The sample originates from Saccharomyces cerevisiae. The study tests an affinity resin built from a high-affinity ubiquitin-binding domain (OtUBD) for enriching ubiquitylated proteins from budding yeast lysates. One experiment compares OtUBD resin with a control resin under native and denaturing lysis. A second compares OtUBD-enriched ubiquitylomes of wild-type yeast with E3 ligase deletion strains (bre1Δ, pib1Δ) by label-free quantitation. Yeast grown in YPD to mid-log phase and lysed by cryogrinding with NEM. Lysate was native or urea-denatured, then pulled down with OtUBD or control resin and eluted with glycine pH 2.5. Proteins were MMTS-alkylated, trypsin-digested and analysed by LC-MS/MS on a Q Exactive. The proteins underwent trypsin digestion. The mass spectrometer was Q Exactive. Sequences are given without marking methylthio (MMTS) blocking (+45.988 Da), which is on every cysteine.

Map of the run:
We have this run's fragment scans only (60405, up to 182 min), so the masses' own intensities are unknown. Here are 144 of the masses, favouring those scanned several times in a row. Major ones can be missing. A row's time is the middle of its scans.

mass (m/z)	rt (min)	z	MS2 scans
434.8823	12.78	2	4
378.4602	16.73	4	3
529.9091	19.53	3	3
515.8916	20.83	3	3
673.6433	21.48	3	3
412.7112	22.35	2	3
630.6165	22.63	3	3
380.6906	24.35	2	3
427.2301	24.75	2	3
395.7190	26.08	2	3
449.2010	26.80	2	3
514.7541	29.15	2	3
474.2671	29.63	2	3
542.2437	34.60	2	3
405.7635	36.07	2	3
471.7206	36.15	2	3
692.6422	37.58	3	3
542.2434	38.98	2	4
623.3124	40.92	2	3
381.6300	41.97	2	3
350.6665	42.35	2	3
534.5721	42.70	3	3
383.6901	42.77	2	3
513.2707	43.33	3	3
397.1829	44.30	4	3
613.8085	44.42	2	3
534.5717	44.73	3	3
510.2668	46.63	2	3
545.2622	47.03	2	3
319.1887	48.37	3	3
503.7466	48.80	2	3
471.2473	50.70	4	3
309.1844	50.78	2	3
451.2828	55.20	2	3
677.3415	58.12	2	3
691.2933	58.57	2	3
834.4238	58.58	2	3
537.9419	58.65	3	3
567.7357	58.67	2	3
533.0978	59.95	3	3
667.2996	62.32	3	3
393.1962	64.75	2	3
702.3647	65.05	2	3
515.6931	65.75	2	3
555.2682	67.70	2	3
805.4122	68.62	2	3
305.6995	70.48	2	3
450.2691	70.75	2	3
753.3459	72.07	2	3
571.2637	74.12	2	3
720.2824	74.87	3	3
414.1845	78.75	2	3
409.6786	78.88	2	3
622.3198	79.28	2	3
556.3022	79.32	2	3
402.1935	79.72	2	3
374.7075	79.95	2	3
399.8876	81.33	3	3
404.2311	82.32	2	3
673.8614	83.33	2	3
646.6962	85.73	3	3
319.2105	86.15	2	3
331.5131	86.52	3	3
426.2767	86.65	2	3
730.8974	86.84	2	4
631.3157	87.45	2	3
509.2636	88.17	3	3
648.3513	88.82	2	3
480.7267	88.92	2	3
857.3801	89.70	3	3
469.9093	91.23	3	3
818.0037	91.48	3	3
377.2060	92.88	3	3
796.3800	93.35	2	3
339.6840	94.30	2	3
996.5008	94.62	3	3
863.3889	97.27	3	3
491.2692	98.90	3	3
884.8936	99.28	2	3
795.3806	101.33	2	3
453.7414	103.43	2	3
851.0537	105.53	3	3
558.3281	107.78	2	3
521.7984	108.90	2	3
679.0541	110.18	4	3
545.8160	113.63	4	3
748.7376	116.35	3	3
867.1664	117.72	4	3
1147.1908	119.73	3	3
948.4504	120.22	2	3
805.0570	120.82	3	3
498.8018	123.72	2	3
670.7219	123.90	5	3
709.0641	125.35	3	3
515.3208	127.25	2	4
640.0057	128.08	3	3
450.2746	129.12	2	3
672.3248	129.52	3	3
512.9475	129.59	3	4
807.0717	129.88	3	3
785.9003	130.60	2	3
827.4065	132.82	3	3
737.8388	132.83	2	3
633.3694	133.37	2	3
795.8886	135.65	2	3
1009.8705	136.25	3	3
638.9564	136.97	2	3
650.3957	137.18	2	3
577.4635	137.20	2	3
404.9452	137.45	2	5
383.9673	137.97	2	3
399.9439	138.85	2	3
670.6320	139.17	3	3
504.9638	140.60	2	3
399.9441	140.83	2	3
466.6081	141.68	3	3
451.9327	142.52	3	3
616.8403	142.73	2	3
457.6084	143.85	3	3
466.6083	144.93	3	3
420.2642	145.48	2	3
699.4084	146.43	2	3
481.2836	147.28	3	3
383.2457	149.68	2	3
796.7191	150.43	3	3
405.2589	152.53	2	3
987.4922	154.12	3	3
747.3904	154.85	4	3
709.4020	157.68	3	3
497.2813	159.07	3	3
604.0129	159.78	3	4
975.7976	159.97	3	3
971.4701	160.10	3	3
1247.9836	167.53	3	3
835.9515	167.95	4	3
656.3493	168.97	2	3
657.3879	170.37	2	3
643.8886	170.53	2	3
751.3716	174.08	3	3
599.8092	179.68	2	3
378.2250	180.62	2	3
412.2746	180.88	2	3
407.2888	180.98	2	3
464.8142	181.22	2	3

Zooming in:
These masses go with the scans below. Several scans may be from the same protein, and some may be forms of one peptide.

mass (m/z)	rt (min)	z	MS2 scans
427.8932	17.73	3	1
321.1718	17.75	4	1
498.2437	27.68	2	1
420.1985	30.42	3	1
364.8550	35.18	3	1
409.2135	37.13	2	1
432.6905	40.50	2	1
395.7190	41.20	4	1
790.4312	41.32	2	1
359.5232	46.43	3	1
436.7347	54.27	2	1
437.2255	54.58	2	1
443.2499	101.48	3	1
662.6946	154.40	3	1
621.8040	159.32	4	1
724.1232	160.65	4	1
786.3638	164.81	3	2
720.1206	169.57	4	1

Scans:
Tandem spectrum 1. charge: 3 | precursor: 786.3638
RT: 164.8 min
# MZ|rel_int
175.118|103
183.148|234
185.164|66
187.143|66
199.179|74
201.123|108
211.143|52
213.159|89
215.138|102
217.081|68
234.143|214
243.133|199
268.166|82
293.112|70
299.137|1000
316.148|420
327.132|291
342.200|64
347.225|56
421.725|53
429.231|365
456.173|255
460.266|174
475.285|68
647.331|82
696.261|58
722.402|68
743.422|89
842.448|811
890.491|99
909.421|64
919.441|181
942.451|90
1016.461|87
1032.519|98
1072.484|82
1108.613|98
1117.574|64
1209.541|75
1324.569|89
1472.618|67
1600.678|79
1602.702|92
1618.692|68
Candidate sequences:
- YYEIVAFFDHYFN(+0.98)GDQISK - 0.95
Marked peaks:
299.137,a(2)
327.132,b(2)
456.173,b(3)
234.143,y(2)
942.451,y(16)-H2O^2
1324.569,y(11)
1072.484,y(9)
647.331,y(6)
1600.678,y(13)-H2O
1209.541,y(10)
1618.692,y(13)
475.285,y(4)
342.200,EIV internal
909.421,y(8)
347.225,y(3)

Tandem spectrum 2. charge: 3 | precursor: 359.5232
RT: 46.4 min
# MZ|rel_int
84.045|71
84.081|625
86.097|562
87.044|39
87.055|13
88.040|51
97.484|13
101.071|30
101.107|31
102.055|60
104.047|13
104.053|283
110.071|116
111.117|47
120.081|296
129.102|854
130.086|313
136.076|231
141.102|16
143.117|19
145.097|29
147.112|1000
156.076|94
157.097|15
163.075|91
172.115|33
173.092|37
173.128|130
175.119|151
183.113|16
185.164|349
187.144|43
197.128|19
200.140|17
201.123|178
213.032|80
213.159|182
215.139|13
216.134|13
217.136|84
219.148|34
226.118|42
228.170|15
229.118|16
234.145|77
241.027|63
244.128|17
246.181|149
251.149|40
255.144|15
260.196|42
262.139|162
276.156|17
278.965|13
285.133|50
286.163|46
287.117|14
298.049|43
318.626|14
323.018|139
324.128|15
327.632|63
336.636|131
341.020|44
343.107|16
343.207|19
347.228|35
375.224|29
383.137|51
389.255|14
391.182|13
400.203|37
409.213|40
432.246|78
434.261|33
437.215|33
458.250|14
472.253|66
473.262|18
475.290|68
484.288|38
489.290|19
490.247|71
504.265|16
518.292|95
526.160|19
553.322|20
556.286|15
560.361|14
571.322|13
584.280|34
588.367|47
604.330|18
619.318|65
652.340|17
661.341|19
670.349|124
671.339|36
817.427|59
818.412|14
Candidate sequences:
- MKFGEHLSK - 0.99
Marked peaks:
147.112,y(1)
129.102,y(1)-H2O
84.081,Imm-K-NH3
86.097,Imm-L/I
130.086,y(1)-NH3
120.081,Imm-F
104.053,Imm-M
670.349,y(6)
110.071,Imm-H
234.145,y(2)
84.045,Imm-E-H2O
102.055,Imm-E
817.427,y(7)
409.213,y(7)^2
484.288,y(4)
400.203,y(7)-H2O^2
347.228,y(3)
437.215,GEHL internal
101.107,Imm-K
473.262,y(8)^2
652.340,y(6)-H2O
324.128,GEH internal
216.134,y(2)-H2O

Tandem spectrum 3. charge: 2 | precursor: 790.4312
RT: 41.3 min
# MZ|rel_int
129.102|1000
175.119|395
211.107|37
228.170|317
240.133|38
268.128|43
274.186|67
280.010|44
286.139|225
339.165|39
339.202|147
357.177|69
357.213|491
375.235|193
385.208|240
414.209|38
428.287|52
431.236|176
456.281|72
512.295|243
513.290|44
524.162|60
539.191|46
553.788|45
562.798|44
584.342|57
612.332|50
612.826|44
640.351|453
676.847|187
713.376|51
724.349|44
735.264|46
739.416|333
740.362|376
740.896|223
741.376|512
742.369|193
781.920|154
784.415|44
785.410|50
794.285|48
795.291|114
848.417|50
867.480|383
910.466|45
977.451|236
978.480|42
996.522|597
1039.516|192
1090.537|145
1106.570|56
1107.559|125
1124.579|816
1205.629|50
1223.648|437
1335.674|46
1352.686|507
Candidate sequences:
- VKEVQEQVQHTVR - 0.99
Marked peaks:
1124.579,y(9)
996.522,y(8)
1352.686,y(11)
357.213,b(3)
640.351,y(5)
1223.648,y(10)
175.119,y(1)
867.480,y(7)
739.416,y(6)
228.170,b(2)
512.295,y(4)
740.896,y(12)^2
375.235,y(3)
676.847,y(11)^2
781.920,precursor-NH3^2
339.202,b(3)-H2O
1107.559,y(9)-NH3
456.281,b(4)
357.177,EVQ internal
274.186,y(2)
584.342,b(5)
1106.570,y(9)-H2O
428.287,a(4)
713.376,b(6)
612.332,y(10)^2
1205.629,b(10)
1335.674,y(11)-NH3
553.788,y(9)-H2O^2
562.798,y(9)^2
339.165,EVQ-H2O internal

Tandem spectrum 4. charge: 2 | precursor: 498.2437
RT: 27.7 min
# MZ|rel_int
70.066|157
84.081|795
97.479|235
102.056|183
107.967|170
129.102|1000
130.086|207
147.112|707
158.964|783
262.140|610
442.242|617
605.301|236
Candidate sequences:
- RAVDYEDK - 0.99
Marked peaks:
129.102,y(1)-H2O
84.081,Imm-K-NH3
147.112,y(1)
442.242,b(4)
262.140,y(2)
605.301,b(5)
130.086,y(1)-NH3
102.056,Imm-E

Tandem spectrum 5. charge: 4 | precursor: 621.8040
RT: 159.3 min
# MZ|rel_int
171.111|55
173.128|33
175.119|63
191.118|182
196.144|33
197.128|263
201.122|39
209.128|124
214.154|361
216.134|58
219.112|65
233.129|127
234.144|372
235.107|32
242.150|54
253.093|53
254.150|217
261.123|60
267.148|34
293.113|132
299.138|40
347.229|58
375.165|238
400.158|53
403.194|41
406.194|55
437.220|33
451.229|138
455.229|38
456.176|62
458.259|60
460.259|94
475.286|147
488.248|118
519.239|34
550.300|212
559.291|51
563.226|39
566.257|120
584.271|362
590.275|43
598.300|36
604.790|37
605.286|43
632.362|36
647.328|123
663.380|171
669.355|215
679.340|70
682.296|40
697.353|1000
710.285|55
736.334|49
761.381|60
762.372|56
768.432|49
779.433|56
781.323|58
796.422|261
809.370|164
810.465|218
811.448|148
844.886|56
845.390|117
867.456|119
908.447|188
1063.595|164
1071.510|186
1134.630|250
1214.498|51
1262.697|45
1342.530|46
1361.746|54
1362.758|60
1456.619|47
Against scan 1, the neutral mass is about 127.12 Da heavier. Recurring here: that scan's y(2), y(3), y(4) and y(6).
Candidate sequences:
- KYYEIVAFFDHYFNGDQISK - 0.99
Marked peaks:
697.353,b(5)
234.144,y(2)
584.271,b(4)
214.154,QI-CO internal
796.422,b(6)
669.355,a(5)
908.447,y(8)
1071.510,y(9)
809.370,y(13)^2
475.286,y(4)
293.113,YE internal
647.328,y(6)
566.257,b(4)-H2O
867.456,b(7)
679.340,b(5)-H2O
219.112,b(3)-H2O^2
456.176,YYE internal
458.259,y(4)-NH3
761.381,y(7)
347.229,y(3)
216.134,y(2)-H2O
844.886,y(14)^2
171.111,VA internal
406.194,YEI internal
242.150,QI internal
253.093,DH internal
400.158,FDH internal
768.432,a(6)
605.286,y(10)^2 13C
201.122,IS internal
563.226,FDHY internal
455.229,b(3)
604.790,y(10)^2
173.128,IS-CO internal
437.220,b(3)-H2O

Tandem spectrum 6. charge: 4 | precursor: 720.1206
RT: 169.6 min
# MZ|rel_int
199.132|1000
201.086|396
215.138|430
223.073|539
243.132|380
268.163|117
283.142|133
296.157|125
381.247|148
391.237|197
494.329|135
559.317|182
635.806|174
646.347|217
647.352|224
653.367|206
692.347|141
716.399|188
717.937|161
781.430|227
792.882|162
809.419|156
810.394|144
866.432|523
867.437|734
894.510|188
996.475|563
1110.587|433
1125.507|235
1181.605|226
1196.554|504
Candidate sequences:
- EGKKPMNEIENLEALASEIQYVMLK - 0.90
Marked peaks:
1110.587,y(9)
781.430,y(6)
1181.605,y(10)
653.367,y(5)
391.237,y(3)
894.510,y(7)
635.806,b(11)^2
692.347,b(12)^2

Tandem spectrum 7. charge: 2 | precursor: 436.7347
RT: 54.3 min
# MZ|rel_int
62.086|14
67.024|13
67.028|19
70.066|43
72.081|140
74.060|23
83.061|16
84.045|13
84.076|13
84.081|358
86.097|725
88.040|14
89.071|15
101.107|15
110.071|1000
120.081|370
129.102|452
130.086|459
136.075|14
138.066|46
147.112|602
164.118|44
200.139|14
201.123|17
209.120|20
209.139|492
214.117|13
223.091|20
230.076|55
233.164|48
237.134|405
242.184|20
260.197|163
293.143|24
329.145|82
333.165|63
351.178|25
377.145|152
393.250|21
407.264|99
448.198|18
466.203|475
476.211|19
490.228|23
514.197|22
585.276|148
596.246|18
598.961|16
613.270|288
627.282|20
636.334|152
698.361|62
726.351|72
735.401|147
Candidate sequences:
- HVNDFLK - 0.99
Marked peaks:
110.071,Imm-H
86.097,Imm-L/I
147.112,y(1)
209.139,a(2)
466.203,b(4)
130.086,y(1)-NH3
129.102,y(1)-H2O
237.134,b(2)
120.081,Imm-F
84.081,Imm-K-NH3
613.270,b(5)
260.197,y(2)
636.334,y(5)
377.145,NDF internal
585.276,a(5)
735.401,y(6)
72.081,Imm-V
407.264,y(3)
329.145,VND internal
726.351,b(6)
333.165,b(3)-H2O
698.361,a(6)
230.076,ND internal
351.178,b(3)
490.228,NDFL internal
242.184,y(2)-H2O
476.211,VNDF internal
596.246,b(5)-NH3
101.107,Imm-K
88.040,Imm-D
214.117,VN internal

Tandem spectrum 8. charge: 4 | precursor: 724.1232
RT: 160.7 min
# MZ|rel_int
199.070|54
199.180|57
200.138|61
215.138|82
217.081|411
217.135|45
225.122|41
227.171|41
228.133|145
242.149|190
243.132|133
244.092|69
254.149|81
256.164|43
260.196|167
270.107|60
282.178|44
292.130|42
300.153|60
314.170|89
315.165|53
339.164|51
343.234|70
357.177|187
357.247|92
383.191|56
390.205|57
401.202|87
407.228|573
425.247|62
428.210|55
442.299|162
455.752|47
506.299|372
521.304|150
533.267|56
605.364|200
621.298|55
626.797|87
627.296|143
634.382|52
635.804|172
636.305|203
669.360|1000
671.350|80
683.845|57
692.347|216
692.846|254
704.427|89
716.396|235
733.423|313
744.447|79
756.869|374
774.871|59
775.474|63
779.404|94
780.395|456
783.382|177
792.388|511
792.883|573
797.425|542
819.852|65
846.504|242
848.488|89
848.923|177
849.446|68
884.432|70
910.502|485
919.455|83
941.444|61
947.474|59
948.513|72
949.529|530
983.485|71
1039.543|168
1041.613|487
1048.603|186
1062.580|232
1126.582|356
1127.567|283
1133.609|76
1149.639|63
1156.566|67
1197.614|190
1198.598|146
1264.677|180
Against scan 6, this peptide measures about 16.01 Da heavier. The peaks in common include that scan's b(11)^2 and b(12)^2. Moved by the same mass: that scan's y(6) to 797.425, y(7) to 910.502, y(9) to 1126.582, y(10) to 1197.614.
Candidate sequences:
- EGKKPMNEIENLEALASEIQYVM(+15.99)LK - 0.99
Marked peaks:
669.360,y(5)
407.228,y(3)
792.883,b(14)^2 13C
797.425,y(6)
792.388,b(14)^2
910.502,y(7)
780.395,y(6)-NH3
217.081,SE internal
756.869,b(13)^2
506.299,y(4)
1126.582,y(9)
733.423,y(6)-CH4SO
692.846,b(12)^2 13C
846.504,y(7)-CH4SO
1062.580,y(9)-CH4SO
692.347,b(12)^2
636.305,b(11)^2 13C
605.364,y(5)-CH4SO
242.149,IQ internal
1197.614,y(10)
357.177,NEI internal
783.382,b(14)-H2O^2
848.923,b(15)^2
635.804,b(11)^2
1039.543,y(8)
260.196,y(2)
442.299,y(4)-CH4SO
228.133,NL internal
627.296,b(11)-NH3^2
243.132,EI internal
314.170,LEA internal
626.797,b(11)-H2O^2
401.202,LASE internal
919.455,b(17)-NH3^2
215.138,EI-CO internal
671.350,b(6)
1133.609,y(10)-CH4SO
983.485,b(18)-H2O^2
343.234,y(3)-CH4SO
244.092,NE internal
1156.566,b(10)
425.247,b(4)-H2O
200.138,NL-CO internal
390.205,y(3)-NH3
428.210,NLEA internal
199.070,SE-H2O internal
315.165,b(3)
339.164,NEI-H2O internal
455.752,y(7)^2
256.164,ALA internal
292.130,QY internal
225.122,EI-H2O internal

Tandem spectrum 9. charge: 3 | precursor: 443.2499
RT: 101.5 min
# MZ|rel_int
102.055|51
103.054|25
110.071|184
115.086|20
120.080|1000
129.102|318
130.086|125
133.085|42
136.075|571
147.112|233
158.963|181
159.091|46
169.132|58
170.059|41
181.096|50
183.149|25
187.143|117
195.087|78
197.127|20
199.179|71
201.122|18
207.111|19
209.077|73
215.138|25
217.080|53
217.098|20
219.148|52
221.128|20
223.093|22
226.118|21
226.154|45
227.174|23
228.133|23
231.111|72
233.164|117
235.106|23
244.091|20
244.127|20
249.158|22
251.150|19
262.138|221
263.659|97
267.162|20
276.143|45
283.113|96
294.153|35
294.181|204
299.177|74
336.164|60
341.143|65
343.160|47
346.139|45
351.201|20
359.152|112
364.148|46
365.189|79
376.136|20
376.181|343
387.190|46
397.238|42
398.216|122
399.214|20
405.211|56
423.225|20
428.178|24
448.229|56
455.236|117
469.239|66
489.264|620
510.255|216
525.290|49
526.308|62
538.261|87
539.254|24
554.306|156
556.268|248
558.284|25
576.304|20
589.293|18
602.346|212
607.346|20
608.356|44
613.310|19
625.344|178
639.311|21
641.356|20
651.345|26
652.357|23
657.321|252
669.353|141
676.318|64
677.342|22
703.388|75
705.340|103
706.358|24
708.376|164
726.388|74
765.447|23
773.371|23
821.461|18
Candidate sequences:
- FIHGVATLLNDK - 0.99
Marked peaks:
120.080,Imm-F
489.264,y(4)
376.181,y(3)
129.102,y(1)-H2O
147.112,y(1)
262.138,y(2)
602.346,y(5)
110.071,Imm-H
625.344,b(6)
708.376,b(7)-H2O
554.306,b(5)
130.086,y(1)-NH3
398.216,b(3)
455.236,b(4)
187.143,TL-CO internal
233.164,a(2)
359.152,y(3)-NH3
365.189,HGVA internal
195.087,HG internal
703.388,y(6)
726.388,b(7)
199.179,LL-CO internal
526.308,a(5)
525.290,b(10)-NH3^2
343.160,LND internal
294.153,HGV internal
215.138,TL internal
228.133,LN internal
227.174,LL internal
197.127,TL-H2O internal
244.127,y(2)-H2O
251.150,IH internal
821.461,b(8)-H2O

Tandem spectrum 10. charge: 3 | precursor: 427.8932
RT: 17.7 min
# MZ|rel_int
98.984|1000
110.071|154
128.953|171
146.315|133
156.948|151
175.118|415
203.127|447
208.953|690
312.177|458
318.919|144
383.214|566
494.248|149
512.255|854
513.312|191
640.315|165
Candidate sequences:
- LRKDEGAEAHR - 0.99
Marked peaks:
512.255,y(4)
383.214,y(3)
312.177,y(2)
175.118,y(1)
513.312,b(4)
640.315,y(6)
110.071,Imm-H
494.248,y(4)-H2O

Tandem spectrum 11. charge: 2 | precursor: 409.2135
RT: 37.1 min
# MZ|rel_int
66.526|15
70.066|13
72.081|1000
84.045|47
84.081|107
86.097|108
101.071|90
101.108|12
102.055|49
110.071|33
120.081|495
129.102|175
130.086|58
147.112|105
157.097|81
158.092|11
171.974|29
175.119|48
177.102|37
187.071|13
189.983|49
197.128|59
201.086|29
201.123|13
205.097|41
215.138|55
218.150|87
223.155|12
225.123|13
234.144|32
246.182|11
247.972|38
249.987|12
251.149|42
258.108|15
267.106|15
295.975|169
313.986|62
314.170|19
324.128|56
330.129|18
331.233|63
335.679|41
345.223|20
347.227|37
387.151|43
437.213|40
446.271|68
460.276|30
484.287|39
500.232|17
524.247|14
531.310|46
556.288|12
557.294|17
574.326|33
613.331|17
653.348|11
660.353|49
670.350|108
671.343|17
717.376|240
Against scan 2, this peptide measures about 259.14 Da lighter. The peaks in common include that scan's y(1), y(2), y(3), y(4) and y(6).
Candidate sequences:
- FGEHLSK - 0.99
Marked peaks:
120.081,Imm-F
129.102,y(1)-H2O
670.350,y(6)
86.097,Imm-L/I
84.081,Imm-K-NH3
147.112,y(1)
130.086,y(1)-NH3
324.128,GEH internal
102.055,Imm-E
84.045,Imm-E-H2O
205.097,b(2)
335.679,y(6)^2
437.213,GEHL internal
484.287,y(4)
347.227,y(3)
177.102,a(2)
110.071,Imm-H
234.144,y(2)
613.331,y(5)
101.108,Imm-K
Apparently also in the isolation window: VGEAEIAK/2 at m/z 408.73, with b(2) 157.097, y(2) 218.150, y(3) 331.233, y(4) 460.276, y(5) 531.310, y(6) 660.353, y(7) 717.376

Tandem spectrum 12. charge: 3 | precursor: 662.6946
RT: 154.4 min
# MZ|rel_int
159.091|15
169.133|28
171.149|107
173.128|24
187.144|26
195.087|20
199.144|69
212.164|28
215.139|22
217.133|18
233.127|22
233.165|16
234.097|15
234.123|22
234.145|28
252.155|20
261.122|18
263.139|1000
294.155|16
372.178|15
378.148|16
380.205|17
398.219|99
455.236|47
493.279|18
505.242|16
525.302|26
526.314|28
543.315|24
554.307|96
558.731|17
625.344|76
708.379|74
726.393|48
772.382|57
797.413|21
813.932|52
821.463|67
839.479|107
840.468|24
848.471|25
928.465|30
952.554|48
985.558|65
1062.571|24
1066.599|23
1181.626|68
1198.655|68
Against scan 9, the neutral mass is about 658.33 Da heavier. The peaks in common include scan 9's b(3), b(4), b(5), b(6) and b(7).
Candidate sequences:
- FIHGVATLLNDKVDSIPF - 0.99
Marked peaks:
263.139,y(2)
839.479,b(8)
398.219,b(3)
554.307,b(5)
625.344,b(6)
708.379,b(7)-H2O
1181.626,b(11)
821.463,b(8)-H2O
952.554,b(9)
726.393,b(7)
455.236,b(4)
526.314,a(5)
187.144,TL-CO internal
1066.599,b(10)
215.139,TL internal
797.413,b(15)-NH3^2
195.087,HG internal
380.205,b(3)-H2O
233.165,a(2)
294.155,HGV internal

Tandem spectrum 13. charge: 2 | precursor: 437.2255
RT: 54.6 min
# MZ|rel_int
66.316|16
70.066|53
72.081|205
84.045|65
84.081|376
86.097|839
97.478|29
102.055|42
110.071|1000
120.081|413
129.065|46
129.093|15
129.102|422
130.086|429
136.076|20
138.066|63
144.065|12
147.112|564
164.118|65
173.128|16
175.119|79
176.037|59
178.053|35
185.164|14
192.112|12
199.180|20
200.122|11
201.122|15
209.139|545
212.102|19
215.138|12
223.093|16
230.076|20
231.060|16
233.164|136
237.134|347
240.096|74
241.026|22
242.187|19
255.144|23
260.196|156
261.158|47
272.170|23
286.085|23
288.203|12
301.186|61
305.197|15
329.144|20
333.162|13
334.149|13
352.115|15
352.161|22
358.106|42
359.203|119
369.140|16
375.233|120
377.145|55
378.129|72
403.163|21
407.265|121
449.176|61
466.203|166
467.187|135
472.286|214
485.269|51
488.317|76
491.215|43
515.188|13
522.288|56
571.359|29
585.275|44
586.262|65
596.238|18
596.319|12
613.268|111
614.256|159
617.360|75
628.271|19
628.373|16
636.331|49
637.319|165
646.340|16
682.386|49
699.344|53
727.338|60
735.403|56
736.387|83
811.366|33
Against scan 7, this peptide measures about 0.98 Da heavier. Recurring here: scan 7's b(2), y(1), y(2) and y(3). Moved by the same mass: that scan's b(3) to 352.161, b(4) to 467.187, b(5) to 614.256, b(6) to 727.338, y(5) to 637.319.
Candidate sequences:
- HVN(+0.98)DFLK - 0.99
Marked peaks:
110.071,Imm-H
86.097,Imm-L/I
147.112,y(1)
209.139,a(2)
130.086,y(1)-NH3
129.102,y(1)-H2O
120.081,Imm-F
84.081,Imm-K-NH3
237.134,b(2)
72.081,Imm-V
637.319,y(5)
614.256,b(5)
260.196,y(2)
233.164,FL-CO internal
467.187,b(4)
407.265,y(3)
736.387,y(6)
378.129,N(+0.98)DF internal
586.262,a(5)
449.176,b(4)-H2O
727.338,b(6)
522.288,y(4)
699.344,a(6)
261.158,FL internal
491.215,N(+0.98)DFL internal
352.161,b(3)
242.187,y(2)-H2O
596.238,b(5)-H2O
231.060,N(+0.98)D internal
334.149,b(3)-H2O

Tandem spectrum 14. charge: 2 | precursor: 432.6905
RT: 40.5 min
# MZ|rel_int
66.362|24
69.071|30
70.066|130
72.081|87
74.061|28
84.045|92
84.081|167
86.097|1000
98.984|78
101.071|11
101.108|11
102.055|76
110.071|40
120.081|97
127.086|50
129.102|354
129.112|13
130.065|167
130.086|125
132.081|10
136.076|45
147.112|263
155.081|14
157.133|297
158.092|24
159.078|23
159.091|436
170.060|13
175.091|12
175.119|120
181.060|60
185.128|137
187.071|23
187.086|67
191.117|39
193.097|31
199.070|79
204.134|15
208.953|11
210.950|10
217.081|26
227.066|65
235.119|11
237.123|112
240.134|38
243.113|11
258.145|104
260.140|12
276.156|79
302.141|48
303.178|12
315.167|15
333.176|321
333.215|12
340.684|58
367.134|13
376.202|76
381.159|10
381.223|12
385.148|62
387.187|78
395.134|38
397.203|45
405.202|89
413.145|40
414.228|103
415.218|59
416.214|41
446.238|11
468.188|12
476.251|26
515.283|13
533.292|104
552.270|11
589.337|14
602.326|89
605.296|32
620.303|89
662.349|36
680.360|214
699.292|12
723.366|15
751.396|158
Candidate sequences:
- EDWTGEK - 0.95
Marked peaks:
159.091,Imm-W
129.102,y(1)-H2O
333.176,y(3)
147.112,y(1)
84.081,Imm-K-NH3
130.086,y(1)-NH3
258.145,y(2)-H2O
84.045,Imm-E-H2O
620.303,y(5)
276.156,y(2)
102.055,a(1)
227.066,b(2)-H2O
302.141,y(5)-NH3^2
416.214,y(4)-H2O
413.145,b(3)-H2O
74.061,Imm-T
217.081,a(2)
315.167,y(3)-H2O
101.108,Imm-K
Apparently also in the isolation window: LAFKEEK/2 at m/z 432.74, with b(2) 185.128, y(4) 533.292, b(5) 589.337, y(5) 680.360, y(6) 751.396

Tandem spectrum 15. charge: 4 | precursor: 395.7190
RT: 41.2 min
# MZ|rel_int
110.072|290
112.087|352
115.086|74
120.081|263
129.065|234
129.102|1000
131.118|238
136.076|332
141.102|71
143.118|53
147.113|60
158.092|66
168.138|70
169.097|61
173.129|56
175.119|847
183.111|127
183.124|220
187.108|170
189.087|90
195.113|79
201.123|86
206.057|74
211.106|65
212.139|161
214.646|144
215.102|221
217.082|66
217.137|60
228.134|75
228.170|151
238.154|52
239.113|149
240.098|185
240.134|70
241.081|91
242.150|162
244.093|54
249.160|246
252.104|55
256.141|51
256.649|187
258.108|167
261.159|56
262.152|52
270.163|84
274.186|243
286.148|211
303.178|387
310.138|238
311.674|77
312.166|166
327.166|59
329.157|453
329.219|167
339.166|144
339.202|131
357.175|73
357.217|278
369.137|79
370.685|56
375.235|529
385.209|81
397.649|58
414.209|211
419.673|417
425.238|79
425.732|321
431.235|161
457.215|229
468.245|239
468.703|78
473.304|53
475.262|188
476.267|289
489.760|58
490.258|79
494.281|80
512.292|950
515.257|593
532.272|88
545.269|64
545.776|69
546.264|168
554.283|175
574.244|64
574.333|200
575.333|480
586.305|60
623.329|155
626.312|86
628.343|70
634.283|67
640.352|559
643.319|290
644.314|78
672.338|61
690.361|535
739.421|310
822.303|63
The same neutral mass as scan 3, in a different charge state and at about the same time. Shared peaks include that scan's b(2), b(3), y(1), y(2), y(3), y(4), y(5) and y(6).
Candidate sequences:
- VKEVQEQVQHTVR - 0.99
Marked peaks:
512.292,y(4)
175.119,y(1)
640.352,y(5)
375.235,y(3)
112.087,Imm-R-NH3
425.732,y(7)-NH3^2
739.421,y(6)
110.072,Imm-H
357.217,b(3)
274.186,y(2)
256.649,y(4)^2
554.283,y(9)-NH3^2
329.219,a(3)
312.166,y(5)-NH3^2
623.329,y(5)-NH3
228.170,b(2)
339.166,EVQ-H2O internal
339.202,b(3)-H2O
494.281,y(4)-H2O
425.238,y(7)-H2O^2
490.258,y(8)-NH3^2
311.674,y(5)-H2O^2
357.175,EVQ internal
158.092,y(1)-NH3
489.760,y(8)-H2O^2

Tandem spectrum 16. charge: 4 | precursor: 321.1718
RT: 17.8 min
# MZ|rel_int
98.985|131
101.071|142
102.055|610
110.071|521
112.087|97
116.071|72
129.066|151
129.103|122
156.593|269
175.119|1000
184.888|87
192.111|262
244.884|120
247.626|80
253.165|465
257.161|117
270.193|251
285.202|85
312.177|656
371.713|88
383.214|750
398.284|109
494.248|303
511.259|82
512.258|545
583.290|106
The same neutral mass as scan 10, in a different charge state and at about the same time. Recurring here: scan 10's y(1), y(2), y(3) and y(4).
Candidate sequences:
- LRKDEGAEAHR - 0.99
Marked peaks:
175.119,y(1)
383.214,y(3)
312.177,y(2)
102.055,Imm-E
512.258,y(4)
110.071,Imm-H
253.165,b(2)-NH3
494.248,y(4)-H2O
156.593,y(2)^2
192.111,y(3)^2
270.193,b(2)
129.066,GA internal
101.071,GA-CO internal
257.161,b(4)^2
398.284,b(3)
583.290,y(5)
112.087,Imm-R-NH3
285.202,RK internal
247.626,y(4)-H2O^2

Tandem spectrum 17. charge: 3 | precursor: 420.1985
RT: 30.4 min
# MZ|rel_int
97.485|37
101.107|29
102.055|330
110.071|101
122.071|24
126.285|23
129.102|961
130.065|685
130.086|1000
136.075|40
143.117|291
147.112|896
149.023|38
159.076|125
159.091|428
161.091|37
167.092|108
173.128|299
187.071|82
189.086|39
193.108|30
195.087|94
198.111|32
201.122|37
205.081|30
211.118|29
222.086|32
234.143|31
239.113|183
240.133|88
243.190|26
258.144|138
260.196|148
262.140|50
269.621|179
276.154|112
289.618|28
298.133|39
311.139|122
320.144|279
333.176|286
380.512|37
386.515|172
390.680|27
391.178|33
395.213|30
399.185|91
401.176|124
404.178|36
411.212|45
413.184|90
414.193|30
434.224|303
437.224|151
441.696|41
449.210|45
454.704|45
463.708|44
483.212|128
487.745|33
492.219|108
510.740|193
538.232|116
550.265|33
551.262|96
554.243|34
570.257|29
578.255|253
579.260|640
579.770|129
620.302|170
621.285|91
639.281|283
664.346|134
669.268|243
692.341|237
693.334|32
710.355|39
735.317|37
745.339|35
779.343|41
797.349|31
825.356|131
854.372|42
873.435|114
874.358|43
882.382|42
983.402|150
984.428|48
Against scan 14, this peptide measures about 394.21 Da heavier. Recurring here: that scan's y(1), y(2), y(3) and y(5).
Candidate sequences:
- THREDWTGEK - 0.99
Marked peaks:
130.086,y(1)-NH3
129.102,y(1)-H2O
147.112,y(1)
159.091,Imm-W
102.055,Imm-E
434.224,y(4)
333.176,y(3)
639.281,b(5)
320.144,b(5)^2
510.740,y(8)^2
239.113,b(2)
386.515,y(9)^3
620.302,y(5)
258.144,y(2)-H2O
825.356,b(6)
483.212,b(8)-H2O^2
159.076,TG internal
401.176,RED internal
311.139,b(5)-H2O^2
538.232,HRED internal
276.154,y(2)
167.092,y(3)^2
492.219,b(8)^2
110.071,Imm-H
413.184,b(6)^2
187.071,GE internal
454.704,b(7)-H2O^2
463.708,b(7)^2
404.178,b(6)-H2O^2
198.111,b(3)^2
414.193,precursor-H2O^3
395.213,b(3)
101.107,Imm-K
211.118,a(2)
570.257,y(9)-H2O^2

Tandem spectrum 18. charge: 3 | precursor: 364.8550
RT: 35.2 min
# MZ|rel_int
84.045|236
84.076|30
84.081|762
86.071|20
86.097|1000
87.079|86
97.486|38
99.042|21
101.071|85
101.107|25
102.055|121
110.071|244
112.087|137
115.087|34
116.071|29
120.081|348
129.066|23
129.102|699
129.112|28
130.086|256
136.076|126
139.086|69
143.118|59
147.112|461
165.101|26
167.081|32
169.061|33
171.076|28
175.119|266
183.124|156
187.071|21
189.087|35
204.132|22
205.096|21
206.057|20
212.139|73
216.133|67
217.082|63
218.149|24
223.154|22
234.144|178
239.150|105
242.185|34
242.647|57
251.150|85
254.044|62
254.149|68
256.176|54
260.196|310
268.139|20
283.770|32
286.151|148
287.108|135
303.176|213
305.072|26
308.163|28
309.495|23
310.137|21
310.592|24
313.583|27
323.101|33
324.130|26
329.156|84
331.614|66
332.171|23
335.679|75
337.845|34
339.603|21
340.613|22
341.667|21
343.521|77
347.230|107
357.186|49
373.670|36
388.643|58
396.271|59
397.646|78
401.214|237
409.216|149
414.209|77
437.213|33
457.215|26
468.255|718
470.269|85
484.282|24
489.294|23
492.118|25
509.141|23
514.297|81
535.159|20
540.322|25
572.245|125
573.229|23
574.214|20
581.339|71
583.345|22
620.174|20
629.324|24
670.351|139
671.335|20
Compared with scan 2, the neutral mass is about 16.00 Da heavier. Shared peaks include scan 2's y(1), y(2), y(3), y(4), y(6) and y(7)^2.
Candidate sequences:
- M(+15.99)KFGEHLSK - 0.99
Marked peaks:
86.097,Imm-L/I
84.081,Imm-K-NH3
129.102,y(1)-H2O
147.112,y(1)
120.081,Imm-F
130.086,y(1)-NH3
110.071,Imm-H
84.045,Imm-E-H2O
234.144,y(2)
409.216,y(7)^2
670.351,y(6)
102.055,Imm-E
347.230,y(3)
343.521,precursor-CH4SO^3
335.679,y(6)^2
212.139,b(2)-CH4SO
216.133,y(2)-H2O
242.647,y(4)^2
373.670,b(6)^2
437.213,GEHL internal
324.130,GEH internal
101.107,Imm-K
484.282,y(4)

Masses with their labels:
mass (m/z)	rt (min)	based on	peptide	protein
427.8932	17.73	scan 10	LRKDEGAEAHR	VTC4
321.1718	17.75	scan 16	LRKDEGAEAHR	VTC4
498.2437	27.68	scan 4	RAVDYEDK	VTC4
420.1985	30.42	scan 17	THREDWTGEK	VTC4
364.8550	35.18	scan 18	M(+15.99)KFGEHLSK	VTC4
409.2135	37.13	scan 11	FGEHLSK	VTC4
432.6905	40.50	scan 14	EDWTGEK	VTC4
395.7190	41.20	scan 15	VKEVQEQVQHTVR	VTC4
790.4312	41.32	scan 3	VKEVQEQVQHTVR	VTC4
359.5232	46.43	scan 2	MKFGEHLSK	VTC4
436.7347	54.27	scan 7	HVNDFLK	VTC4
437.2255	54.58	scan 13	HVN(+0.98)DFLK	VTC4
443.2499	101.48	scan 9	FIHGVATLLNDK	VTC4
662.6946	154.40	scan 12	FIHGVATLLNDKVDSIPF	VTC4
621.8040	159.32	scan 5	KYYEIVAFFDHYFNGDQISK	VTC4
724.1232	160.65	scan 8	EGKKPMNEIENLEALASEIQYVM(+15.99)LK	VTC4
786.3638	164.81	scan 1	YYEIVAFFDHYFN(+0.98)GDQISK	VTC4
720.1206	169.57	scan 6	EGKKPMNEIENLEALASEIQYVMLK	VTC4

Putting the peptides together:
- Scans 1, 2, 3, 4, 5, 6, 7, 8, 9, 10, 11, 12, 13, 14, 15, 16, 17 and 18: 13 peptides of Vacuolar transporter chaperone complex subunit 4 (VTC4, P47075). These scans cover residues 1-9, 74-86, 254-264, 282-291, 303-309, 324-348, 459-476, 575-594 and 689-696 of its 721 residues.